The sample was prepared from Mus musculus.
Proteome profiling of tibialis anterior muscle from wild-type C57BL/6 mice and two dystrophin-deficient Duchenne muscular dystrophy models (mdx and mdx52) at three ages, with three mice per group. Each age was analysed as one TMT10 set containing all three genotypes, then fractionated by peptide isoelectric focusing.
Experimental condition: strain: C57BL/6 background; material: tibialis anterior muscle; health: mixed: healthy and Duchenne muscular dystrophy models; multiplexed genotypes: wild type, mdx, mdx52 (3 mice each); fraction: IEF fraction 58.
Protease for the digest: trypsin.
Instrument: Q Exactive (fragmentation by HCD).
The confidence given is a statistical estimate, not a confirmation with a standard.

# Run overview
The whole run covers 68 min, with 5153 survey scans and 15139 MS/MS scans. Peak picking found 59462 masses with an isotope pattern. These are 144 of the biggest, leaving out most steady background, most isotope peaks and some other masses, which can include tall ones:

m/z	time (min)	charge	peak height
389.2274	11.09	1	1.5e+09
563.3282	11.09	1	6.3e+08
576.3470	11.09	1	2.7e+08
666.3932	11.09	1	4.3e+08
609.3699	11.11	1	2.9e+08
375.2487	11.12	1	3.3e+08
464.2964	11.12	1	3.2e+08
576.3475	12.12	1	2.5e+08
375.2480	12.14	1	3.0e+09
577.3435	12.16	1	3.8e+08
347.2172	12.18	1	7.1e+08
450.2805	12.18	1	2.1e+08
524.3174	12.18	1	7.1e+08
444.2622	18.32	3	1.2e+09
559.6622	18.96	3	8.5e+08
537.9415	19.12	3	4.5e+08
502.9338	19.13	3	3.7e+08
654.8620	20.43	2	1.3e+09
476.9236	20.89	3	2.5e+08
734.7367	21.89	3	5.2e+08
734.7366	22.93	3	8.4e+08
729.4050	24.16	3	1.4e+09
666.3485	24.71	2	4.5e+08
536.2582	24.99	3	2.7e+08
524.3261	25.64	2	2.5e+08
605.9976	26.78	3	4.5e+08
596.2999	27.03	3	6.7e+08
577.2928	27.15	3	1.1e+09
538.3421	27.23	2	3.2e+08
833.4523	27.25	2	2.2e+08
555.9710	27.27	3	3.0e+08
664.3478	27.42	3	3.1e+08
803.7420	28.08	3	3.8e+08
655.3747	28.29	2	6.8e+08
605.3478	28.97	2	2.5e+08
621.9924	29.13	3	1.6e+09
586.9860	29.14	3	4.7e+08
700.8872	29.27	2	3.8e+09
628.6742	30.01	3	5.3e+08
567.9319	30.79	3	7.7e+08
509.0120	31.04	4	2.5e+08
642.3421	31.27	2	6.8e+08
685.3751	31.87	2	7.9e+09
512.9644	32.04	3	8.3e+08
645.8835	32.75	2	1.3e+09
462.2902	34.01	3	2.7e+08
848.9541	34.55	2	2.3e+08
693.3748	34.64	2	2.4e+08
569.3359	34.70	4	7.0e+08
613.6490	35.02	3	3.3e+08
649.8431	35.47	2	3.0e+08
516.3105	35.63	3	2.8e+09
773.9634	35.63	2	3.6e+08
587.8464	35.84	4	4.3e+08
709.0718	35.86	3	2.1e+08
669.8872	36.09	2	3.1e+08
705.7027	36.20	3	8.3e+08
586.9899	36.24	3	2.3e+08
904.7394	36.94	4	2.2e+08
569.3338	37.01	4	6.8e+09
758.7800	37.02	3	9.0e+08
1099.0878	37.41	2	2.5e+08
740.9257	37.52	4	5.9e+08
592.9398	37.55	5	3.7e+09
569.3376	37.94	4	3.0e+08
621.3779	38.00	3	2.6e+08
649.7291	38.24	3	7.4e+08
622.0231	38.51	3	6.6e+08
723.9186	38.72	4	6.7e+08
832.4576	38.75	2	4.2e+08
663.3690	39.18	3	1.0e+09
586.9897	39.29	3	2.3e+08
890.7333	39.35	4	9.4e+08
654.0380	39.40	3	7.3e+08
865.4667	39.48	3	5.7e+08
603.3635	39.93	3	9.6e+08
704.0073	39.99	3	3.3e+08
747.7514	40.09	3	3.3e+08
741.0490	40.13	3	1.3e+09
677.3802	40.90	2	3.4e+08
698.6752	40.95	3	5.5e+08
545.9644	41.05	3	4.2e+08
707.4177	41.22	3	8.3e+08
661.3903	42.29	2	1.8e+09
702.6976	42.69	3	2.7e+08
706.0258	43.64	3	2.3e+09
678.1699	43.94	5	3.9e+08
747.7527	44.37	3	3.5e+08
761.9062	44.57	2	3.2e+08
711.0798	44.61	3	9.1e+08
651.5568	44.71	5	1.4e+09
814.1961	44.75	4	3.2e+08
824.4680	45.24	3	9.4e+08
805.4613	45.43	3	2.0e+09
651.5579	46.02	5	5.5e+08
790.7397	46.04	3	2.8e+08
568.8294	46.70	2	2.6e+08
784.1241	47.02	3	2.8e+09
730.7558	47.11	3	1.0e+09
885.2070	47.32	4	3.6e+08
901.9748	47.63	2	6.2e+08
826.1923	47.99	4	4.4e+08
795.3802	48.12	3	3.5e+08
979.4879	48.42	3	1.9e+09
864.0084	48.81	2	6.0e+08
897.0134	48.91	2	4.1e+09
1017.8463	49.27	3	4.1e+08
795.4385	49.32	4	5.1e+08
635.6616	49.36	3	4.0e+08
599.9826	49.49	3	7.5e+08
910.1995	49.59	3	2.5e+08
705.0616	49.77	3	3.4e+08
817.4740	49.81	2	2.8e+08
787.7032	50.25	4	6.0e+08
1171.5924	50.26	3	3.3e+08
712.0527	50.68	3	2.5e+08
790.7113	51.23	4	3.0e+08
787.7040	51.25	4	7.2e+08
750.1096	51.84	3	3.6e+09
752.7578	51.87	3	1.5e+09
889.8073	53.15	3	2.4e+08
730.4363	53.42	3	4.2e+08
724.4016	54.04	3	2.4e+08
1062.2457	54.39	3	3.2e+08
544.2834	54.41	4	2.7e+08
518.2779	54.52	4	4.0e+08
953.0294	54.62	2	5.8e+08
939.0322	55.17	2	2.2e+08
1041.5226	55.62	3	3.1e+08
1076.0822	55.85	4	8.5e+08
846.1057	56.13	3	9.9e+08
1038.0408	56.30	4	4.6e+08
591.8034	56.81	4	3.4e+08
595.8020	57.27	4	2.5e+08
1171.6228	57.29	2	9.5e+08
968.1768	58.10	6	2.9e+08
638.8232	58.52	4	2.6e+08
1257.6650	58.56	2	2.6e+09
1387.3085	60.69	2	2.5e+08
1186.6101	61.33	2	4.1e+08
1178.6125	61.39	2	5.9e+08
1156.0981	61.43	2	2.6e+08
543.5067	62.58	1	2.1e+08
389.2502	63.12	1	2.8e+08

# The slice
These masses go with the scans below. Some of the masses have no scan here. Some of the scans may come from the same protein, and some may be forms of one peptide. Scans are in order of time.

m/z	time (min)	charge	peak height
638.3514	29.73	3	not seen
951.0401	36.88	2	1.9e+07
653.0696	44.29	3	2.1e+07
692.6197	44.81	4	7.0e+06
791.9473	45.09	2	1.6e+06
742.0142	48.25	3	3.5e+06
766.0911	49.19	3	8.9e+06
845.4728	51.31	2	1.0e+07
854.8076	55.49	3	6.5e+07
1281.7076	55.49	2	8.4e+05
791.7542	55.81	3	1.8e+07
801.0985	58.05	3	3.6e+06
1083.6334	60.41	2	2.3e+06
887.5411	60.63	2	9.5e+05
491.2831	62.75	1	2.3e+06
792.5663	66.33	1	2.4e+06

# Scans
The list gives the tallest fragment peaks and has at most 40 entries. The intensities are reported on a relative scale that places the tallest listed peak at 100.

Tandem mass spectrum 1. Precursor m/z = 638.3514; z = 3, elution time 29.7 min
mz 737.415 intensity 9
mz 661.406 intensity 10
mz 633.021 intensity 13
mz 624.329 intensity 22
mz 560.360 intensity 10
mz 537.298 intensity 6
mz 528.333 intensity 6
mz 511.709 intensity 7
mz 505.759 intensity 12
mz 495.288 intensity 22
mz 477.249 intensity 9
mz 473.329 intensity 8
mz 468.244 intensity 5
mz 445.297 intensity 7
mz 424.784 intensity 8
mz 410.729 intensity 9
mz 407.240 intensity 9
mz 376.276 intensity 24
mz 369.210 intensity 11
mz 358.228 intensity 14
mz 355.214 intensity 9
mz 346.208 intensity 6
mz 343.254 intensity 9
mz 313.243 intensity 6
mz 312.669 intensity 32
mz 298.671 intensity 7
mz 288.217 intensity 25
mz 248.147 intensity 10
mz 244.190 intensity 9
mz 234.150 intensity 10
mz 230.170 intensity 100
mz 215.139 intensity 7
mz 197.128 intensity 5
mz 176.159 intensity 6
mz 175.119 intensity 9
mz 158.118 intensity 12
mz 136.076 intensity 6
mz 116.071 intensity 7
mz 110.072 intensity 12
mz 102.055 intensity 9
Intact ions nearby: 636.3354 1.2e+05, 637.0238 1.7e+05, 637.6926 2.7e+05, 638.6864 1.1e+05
Best candidate: [+229.1629]-QHEITDGEITSK[+229.1629]P - firm, 99%
Fragment matches: intact tag = 230.170, b3²⁺ = 312.669, b2 = 495.288, b3 = 624.329, b1 = 358.228, imm. H = 110.072, b7²⁺ = 505.759, b4²⁺ = 369.210, y3 = 560.360, y4 = 661.406, b2²⁺ = 248.147, imm. E = 102.055, b6²⁺ = 477.249, b5-H2O²⁺ = 410.729, b4 = 737.415, y2 = 473.329, y1 = 116.071, b6-H2O²⁺ = 468.244

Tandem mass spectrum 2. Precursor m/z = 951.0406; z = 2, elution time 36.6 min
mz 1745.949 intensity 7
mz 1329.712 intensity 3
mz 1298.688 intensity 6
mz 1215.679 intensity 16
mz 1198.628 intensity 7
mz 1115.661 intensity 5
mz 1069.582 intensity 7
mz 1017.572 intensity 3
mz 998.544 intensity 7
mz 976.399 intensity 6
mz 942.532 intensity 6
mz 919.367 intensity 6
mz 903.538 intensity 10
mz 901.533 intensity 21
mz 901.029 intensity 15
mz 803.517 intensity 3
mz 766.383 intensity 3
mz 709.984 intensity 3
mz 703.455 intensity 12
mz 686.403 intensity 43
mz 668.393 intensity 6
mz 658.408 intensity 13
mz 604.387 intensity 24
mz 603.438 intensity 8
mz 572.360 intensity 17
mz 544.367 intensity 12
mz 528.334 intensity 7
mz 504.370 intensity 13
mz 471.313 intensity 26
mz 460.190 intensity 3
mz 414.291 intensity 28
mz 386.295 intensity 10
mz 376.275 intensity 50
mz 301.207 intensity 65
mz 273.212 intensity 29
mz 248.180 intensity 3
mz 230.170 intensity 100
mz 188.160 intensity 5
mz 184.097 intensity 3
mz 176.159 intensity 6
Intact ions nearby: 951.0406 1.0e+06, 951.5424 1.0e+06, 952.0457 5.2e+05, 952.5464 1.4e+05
Best candidate: [+229.1629]-ALGTNPTNAEVK[+100.0160]K[+229.1629] - good, 90%
Fragment matches: intact tag = 230.170, b1 = 301.207, y1 = 376.275, b5 = 686.403, a1 = 273.212, b2 = 414.291, b3 = 471.313, y2 = 604.387, b4 = 572.360, y8 = 1215.679, a5 = 658.408, y3 = 703.455, a4 = 544.367, y5 = 903.538, a2 = 386.295, b8 = 998.544, b10 = 1198.628, b9 = 1069.582, precursor-NH3²⁺ = 942.532, b5-H2O = 668.393, y6 = 1017.572, y9 = 1329.712

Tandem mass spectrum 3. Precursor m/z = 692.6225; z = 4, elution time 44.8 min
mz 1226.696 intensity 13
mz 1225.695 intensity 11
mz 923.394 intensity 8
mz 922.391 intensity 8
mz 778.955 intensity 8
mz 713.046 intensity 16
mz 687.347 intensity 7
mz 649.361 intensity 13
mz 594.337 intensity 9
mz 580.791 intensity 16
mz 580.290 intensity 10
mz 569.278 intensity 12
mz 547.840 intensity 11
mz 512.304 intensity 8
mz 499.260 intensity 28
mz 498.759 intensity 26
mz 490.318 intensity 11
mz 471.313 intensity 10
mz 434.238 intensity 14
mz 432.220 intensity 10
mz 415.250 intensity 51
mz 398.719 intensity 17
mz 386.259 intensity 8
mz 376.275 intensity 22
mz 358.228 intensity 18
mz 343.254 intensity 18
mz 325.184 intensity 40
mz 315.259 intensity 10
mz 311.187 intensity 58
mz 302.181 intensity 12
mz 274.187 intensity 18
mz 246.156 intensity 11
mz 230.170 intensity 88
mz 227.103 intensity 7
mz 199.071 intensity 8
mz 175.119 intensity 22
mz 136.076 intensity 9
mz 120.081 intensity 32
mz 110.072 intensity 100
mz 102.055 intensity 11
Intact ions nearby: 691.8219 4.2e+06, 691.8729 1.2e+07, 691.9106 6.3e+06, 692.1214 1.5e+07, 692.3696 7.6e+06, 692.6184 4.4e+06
Best candidate: unknown

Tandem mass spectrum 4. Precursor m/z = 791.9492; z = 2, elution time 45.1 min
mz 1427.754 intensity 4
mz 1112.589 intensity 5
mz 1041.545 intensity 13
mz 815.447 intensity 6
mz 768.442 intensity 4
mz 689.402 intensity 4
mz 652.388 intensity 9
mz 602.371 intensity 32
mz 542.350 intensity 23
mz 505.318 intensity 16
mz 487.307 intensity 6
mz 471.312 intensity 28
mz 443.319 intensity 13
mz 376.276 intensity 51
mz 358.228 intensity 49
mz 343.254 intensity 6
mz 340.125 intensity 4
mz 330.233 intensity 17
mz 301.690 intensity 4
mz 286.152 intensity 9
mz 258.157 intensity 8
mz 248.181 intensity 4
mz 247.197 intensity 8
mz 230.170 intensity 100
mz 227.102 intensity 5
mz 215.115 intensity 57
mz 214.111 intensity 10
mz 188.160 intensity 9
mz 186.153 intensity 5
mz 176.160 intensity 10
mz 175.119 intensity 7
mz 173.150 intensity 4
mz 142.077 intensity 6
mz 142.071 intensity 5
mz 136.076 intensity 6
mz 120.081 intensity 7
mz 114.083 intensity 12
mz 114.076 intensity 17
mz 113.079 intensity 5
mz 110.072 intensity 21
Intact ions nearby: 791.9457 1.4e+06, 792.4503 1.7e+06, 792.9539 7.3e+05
Best candidate: [+229.1629]-QIAPEYFEK[+229.1629] - firm, 99%
Fragment matches: intact tag = 230.170, y1 = 376.276, b1 = 358.228, b2 = 471.312, b3 = 542.350, a1 = 330.233, y2 = 505.318, y6 = 1041.545, a2 = 443.319, y3 = 652.388, imm. F = 120.081, y4 = 815.447, y2-H2O = 487.307, imm. Y = 136.076, PE internal = 227.102, y7 = 1112.589, b5 = 768.442

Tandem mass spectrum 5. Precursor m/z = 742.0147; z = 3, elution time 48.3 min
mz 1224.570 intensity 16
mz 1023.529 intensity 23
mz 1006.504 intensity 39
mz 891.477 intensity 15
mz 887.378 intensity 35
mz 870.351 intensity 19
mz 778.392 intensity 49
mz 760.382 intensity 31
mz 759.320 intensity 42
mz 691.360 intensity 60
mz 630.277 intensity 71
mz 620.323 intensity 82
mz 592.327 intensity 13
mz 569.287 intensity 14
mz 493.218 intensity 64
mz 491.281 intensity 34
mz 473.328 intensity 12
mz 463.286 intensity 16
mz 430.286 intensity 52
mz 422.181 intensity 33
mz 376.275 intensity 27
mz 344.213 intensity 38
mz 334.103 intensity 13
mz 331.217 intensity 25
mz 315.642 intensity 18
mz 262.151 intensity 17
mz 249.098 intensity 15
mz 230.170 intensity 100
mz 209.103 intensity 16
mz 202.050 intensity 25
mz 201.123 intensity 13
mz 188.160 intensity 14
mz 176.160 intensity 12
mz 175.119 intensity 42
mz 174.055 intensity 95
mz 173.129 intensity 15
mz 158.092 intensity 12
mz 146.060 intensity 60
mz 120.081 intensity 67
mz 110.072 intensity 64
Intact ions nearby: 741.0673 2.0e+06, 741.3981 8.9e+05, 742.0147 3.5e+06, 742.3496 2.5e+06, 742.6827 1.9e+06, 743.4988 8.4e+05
Best candidate: [+229.1629]-NFEASLDW[+31.9898]LQEHAC[+57.0215]SR - good, 90%
Fragment matches: intact tag = 230.170, b3 = 620.323, y5 = 630.277, imm. F = 120.081, y4 = 493.218, imm. H = 110.072, b4 = 691.360, b5 = 778.392, y1 = 175.119, y6 = 759.320, b7 = 1006.504, b1 = 344.213, y7 = 887.378, b2 = 491.281, y3 = 422.181, b5-H2O = 760.382, y7-NH3 = 870.351, y5²⁺ = 315.642, y2 = 262.151, HA internal = 209.103, b8 = 1224.570, a2 = 463.286, b6 = 891.477, SL-CO internal = 173.129, DW[+31.9898] internal = 334.103, SL internal = 201.123, a3 = 592.327, y1-NH3 = 158.092

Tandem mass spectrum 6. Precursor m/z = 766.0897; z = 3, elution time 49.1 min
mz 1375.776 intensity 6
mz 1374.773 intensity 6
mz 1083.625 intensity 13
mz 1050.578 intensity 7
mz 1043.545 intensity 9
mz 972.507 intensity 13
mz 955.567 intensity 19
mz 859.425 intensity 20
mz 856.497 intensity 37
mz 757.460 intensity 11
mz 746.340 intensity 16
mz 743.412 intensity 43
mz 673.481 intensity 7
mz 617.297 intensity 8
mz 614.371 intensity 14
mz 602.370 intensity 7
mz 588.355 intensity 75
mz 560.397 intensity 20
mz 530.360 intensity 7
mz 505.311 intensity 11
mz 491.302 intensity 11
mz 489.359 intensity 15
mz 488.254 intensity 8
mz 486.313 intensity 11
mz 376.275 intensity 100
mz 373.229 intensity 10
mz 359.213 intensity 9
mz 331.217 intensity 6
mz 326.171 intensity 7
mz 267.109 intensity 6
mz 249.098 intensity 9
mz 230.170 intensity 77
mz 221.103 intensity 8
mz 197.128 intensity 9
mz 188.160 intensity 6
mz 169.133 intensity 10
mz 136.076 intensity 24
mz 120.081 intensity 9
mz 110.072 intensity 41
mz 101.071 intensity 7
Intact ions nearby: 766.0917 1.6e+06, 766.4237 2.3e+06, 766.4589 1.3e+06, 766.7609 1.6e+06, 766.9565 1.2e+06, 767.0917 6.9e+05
Best candidate: [+229.1629]-E[+14.0157]LQELVQYPVEHPDK[+229.1629] - good, 90%
Fragment matches: y1 = 376.275, intact tag = 230.170, y3 = 588.355, b4 = 743.412, imm. H = 110.072, b5 = 856.497, imm. Y = 136.076, b6 = 955.567, b3 = 614.371, b7 = 1083.625, b2 = 486.313, y2 = 491.302, b1 = 373.229, PV-CO internal = 169.133, PV internal = 197.128, EH-H2O internal = 249.098, VQYP internal = 488.254, PVE internal = 326.171, y7 = 1050.578, imm. Q = 101.071, EH internal = 267.109

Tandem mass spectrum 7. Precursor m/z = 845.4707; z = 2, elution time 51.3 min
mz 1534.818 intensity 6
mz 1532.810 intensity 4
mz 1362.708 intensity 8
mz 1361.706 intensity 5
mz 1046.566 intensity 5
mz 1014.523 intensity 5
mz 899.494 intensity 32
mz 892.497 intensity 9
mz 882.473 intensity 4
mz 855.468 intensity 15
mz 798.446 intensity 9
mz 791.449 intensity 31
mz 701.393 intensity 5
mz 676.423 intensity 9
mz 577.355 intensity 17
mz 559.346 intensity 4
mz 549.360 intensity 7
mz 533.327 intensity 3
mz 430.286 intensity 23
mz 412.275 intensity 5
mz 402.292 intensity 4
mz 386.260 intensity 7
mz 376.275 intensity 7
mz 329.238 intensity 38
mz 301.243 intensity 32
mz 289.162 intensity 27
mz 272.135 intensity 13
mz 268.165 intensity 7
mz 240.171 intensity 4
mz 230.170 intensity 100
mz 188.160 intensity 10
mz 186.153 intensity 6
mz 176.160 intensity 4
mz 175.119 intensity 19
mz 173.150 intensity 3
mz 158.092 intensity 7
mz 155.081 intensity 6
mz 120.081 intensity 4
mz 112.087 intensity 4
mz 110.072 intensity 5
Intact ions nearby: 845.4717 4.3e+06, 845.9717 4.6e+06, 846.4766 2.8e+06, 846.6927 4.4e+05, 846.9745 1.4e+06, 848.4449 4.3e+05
Best candidate: [+229.1629]-VTFVDTPGIIENR - firm, 99%
Fragment matches: intact tag = 230.170, b1 = 329.238, a1 = 301.243, y8 = 899.494, b5 = 791.449, y2 = 289.162, b2 = 430.286, y1 = 175.119, b3 = 577.355, y2-NH3 = 272.135, b6 = 892.497, y7 = 798.446, b4 = 676.423, y12 13C = 1362.708, PGI internal = 268.165, a3 = 549.360, y1-NH3 = 158.092, PG internal = 155.081, y9 = 1014.523, y12 = 1361.706, b2-H2O = 412.275, b8 = 1046.566, y6 = 701.393, imm. R-NH3 = 112.087, y8-NH3 = 882.473, imm. F = 120.081, b3-H2O = 559.346, a2 = 402.292

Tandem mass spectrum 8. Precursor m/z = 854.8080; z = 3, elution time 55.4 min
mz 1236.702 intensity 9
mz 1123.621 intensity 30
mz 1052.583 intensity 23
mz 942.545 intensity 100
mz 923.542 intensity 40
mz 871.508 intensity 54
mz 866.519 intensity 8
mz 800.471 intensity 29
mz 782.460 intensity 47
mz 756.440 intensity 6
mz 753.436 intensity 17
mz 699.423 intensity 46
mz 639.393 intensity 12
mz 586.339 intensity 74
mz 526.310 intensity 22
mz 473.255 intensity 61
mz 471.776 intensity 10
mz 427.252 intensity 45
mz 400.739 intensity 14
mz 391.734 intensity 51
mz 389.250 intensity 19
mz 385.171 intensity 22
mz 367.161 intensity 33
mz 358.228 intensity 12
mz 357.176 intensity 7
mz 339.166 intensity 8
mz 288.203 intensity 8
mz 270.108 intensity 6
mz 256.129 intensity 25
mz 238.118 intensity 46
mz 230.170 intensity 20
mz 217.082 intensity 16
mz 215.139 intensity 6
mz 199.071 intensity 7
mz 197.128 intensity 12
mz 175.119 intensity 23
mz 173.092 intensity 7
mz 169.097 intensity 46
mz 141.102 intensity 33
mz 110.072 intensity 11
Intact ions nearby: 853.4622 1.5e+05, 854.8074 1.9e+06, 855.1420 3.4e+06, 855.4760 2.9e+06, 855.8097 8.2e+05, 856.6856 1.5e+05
Best candidate: [+229.1629]-QDLLTAAPASEIAEGLNLHTIR - firm, 99%
Fragment matches: b7 = 942.545, b3 = 586.339, b2 = 473.255, b6 = 871.508, b5-H2O = 782.460, AP internal = 169.097, b4 = 699.423, PAS-H2O internal = 238.118, y8 = 923.542, AP-CO internal = 141.102, y10 = 1123.621, b5 = 800.471, PAS internal = 256.129, y1 = 175.119, y9 = 1052.583, y4 = 526.310, PASE internal = 385.171, intact tag = 230.170, y3 = 389.250, y6 = 753.436, SE internal = 217.082, LT-H2O internal = 197.128, y5 = 639.393, b1 = 358.228, imm. H = 110.072, y11 = 1236.702, y2 = 288.203, y7 = 866.519, SE-H2O internal = 199.071, TA internal = 173.092, LT internal = 215.139

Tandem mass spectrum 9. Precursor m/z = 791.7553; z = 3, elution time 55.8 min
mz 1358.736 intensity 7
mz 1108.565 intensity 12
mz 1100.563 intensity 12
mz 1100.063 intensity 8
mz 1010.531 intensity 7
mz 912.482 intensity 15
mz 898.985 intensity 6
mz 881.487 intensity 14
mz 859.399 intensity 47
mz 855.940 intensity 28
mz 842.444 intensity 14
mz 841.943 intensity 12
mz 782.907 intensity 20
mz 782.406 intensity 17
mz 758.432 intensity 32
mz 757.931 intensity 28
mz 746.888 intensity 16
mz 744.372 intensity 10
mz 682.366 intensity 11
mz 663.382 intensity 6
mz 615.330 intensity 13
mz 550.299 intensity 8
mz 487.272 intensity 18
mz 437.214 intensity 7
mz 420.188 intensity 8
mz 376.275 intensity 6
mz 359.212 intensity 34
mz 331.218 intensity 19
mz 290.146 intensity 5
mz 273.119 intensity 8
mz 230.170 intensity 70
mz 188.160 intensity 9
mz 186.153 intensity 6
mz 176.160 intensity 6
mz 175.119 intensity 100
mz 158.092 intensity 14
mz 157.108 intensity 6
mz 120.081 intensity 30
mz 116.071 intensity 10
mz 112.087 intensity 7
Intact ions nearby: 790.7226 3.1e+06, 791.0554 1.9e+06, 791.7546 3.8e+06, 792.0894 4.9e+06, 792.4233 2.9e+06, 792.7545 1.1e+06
Best candidate: [+229.1629]-EQQEDFK[+229.1629]EAFLLFDR - firm, 99%
Fragment matches: y1 = 175.119, intact tag = 230.170, b5 = 859.399, b1 = 359.212, y10²⁺ 13C = 758.432, imm. F = 120.081, b10²⁺ = 855.940, y10²⁺ = 757.931, b9²⁺ 13C = 782.907, a1 = 331.218, b2 = 487.272, b9²⁺ = 782.406, b8²⁺ = 746.888, b11²⁺ = 912.482, y7 = 881.487, y1-NH3 = 158.092, b3 = 615.330, b14²⁺ 13C = 1100.563, b7²⁺ = 682.366, b4 = 744.372, y3-NH3 = 420.188, y2-NH3 = 273.119, b14²⁺ = 1100.063, y4 = 550.299, imm. R-NH3 = 112.087, y8 = 1010.531, y3 = 437.214, y5 = 663.382, y1-H2O = 157.108, y2 = 290.146

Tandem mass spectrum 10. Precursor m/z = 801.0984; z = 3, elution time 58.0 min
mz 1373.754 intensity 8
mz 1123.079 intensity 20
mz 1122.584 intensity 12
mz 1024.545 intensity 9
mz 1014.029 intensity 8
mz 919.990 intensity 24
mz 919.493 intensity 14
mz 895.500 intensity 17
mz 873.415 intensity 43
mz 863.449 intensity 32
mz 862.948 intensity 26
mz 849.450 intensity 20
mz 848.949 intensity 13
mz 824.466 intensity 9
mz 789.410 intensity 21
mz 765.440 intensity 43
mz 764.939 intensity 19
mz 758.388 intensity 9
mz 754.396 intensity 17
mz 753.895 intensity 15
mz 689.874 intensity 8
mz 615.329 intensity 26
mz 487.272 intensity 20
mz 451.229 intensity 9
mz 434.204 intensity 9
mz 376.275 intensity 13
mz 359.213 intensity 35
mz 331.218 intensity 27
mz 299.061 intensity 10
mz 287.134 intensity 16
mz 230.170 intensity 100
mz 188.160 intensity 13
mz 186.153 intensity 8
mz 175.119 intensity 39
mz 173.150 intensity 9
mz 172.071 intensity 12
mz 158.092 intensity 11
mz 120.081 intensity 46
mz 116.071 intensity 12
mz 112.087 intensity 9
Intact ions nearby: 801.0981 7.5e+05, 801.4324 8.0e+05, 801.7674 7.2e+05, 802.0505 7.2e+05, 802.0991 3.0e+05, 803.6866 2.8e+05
Best candidate: no confident match

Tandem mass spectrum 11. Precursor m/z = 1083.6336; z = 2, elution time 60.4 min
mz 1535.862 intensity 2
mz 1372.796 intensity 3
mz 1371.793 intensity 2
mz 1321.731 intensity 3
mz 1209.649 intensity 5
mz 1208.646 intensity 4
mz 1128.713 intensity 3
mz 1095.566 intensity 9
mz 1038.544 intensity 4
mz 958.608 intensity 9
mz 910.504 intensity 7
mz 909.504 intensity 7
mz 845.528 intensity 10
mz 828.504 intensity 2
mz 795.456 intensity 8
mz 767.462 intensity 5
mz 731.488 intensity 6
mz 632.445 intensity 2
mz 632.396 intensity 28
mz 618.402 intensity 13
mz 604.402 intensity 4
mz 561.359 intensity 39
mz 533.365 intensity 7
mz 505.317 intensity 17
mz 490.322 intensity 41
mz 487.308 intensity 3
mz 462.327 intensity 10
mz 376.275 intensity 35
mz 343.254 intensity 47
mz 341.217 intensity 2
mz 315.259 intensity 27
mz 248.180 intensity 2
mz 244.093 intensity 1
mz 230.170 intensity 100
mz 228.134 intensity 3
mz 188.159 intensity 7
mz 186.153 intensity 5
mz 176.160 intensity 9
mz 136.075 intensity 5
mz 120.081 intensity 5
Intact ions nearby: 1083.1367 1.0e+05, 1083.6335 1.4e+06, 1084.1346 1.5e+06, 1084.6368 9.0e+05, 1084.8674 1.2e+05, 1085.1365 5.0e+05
Best candidate: [+229.1629]-LFAAYNEGIINLLEK[+229.1629] - firm, 99%
Fragment matches: intact tag = 230.170, b1 = 343.254, b2 = 490.322, b3 = 561.359, y1 = 376.275, b4 = 632.396, a1 = 315.259, y2 = 505.317, y3 = 618.402, y5 = 845.528, a2 = 462.327, y6 = 958.608, b8 = 1095.566, b5 = 795.456, a3 = 533.365, b6 13C = 910.504, b6 = 909.504, y4 = 731.488, imm. F = 120.081, b9 13C = 1209.649, imm. Y = 136.075, a5 = 767.462, b7 = 1038.544, b9 = 1208.646, a4 = 604.402, y2-H2O = 487.308, y8 = 1128.713, b10 = 1321.731, IN internal = 228.134, y10 13C = 1372.796, y10 = 1371.793, y5-NH3 = 828.504, IIN internal = 341.217, NE internal = 244.093

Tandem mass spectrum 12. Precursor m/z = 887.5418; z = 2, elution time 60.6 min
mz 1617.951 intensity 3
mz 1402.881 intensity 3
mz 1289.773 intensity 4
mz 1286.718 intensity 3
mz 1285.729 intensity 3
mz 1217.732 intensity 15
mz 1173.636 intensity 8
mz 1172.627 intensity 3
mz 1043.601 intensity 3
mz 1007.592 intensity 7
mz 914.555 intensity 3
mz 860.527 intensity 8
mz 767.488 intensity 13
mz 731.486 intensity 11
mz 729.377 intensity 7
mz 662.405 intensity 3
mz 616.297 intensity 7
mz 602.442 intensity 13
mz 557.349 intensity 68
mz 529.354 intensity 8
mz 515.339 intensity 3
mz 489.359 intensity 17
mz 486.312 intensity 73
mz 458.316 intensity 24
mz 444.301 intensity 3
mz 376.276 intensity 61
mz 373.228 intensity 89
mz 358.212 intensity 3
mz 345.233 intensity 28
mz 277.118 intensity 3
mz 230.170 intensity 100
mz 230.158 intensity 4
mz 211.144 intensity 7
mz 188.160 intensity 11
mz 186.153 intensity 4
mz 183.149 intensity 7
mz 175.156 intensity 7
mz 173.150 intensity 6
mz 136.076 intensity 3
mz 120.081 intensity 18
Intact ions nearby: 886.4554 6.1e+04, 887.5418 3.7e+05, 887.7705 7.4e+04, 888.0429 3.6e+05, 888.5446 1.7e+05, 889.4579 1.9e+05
Best candidate: [+229.1629]-E[+14.0157]LAPLFEELIK[+229.1629] - good, 90%
Fragment matches: intact tag = 230.170, b1 = 373.228, b2 = 486.312, b3 = 557.349, y1 = 376.276, a1 = 345.233, a2 = 458.316, imm. F = 120.081, y2 = 489.359, y8 = 1217.732, b5 = 767.488, y3 = 602.442, y4 = 731.486, a3 = 529.354, y5 = 860.527, PLFEE internal = 616.297, y6 = 1007.592, PL-CO internal = 183.149, PL internal = 211.144, PLFEEL internal = 729.377, b7 = 1043.601, b9 = 1285.729, FE internal = 277.118, b6 = 914.555, PLF internal = 358.212

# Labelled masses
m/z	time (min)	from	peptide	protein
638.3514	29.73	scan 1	[+229.1629]-QHEITDGEITSK[+229.1629]P	Srl
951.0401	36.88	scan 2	[+229.1629]-ALGTNPTNAEVK[+100.0160]K[+229.1629]	Myl1
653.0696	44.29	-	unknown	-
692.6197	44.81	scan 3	unknown	-
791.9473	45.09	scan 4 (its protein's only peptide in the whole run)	[+229.1629]-QIAPEYFEK[+229.1629]	Dennd6a (rests on one peptide)
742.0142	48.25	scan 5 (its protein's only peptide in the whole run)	[+229.1629]-NFEASLDW[+31.9898]LQEHAC[+57.0215]SR	Lars1 (rests on one peptide)
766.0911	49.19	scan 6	[+229.1629]-E[+14.0157]LQELVQYPVEHPDK[+229.1629]	Vcp
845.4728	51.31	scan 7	[+229.1629]-VTFVDTPGIIENR	Srl
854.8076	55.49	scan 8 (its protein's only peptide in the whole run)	[+229.1629]-QDLLTAAPASEIAEGLNLHTIR	Arl3 (rests on one peptide)
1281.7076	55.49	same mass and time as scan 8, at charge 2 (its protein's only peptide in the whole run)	[+229.1629]-QDLLTAAPASEIAEGLNLHTIR	Arl3 (rests on one peptide)
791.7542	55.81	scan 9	[+229.1629]-EQQEDFK[+229.1629]EAFLLFDR	Myl1
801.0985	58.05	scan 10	unknown	-
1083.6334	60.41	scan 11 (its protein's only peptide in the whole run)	[+229.1629]-LFAAYNEGIINLLEK[+229.1629]	Picalm (rests on one peptide)
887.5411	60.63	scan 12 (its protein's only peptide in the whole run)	[+229.1629]-E[+14.0157]LAPLFEELIK[+229.1629]	Lamtor3 (rests on one peptide)
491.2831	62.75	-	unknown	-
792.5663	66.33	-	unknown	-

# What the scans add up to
- Scans 1 and 7: 2 peptides of Sarcalumenin (Srl, Q7TQ48). These scans cover residues 81-93 and 185-197 of its 472 residues.
- Scans 2 and 9: 2 peptides of Myosin light chain 1/3, skeletal muscle isoform (Myl1, P05977). These scans cover residues 44-58 and 75-87 of its 188 residues.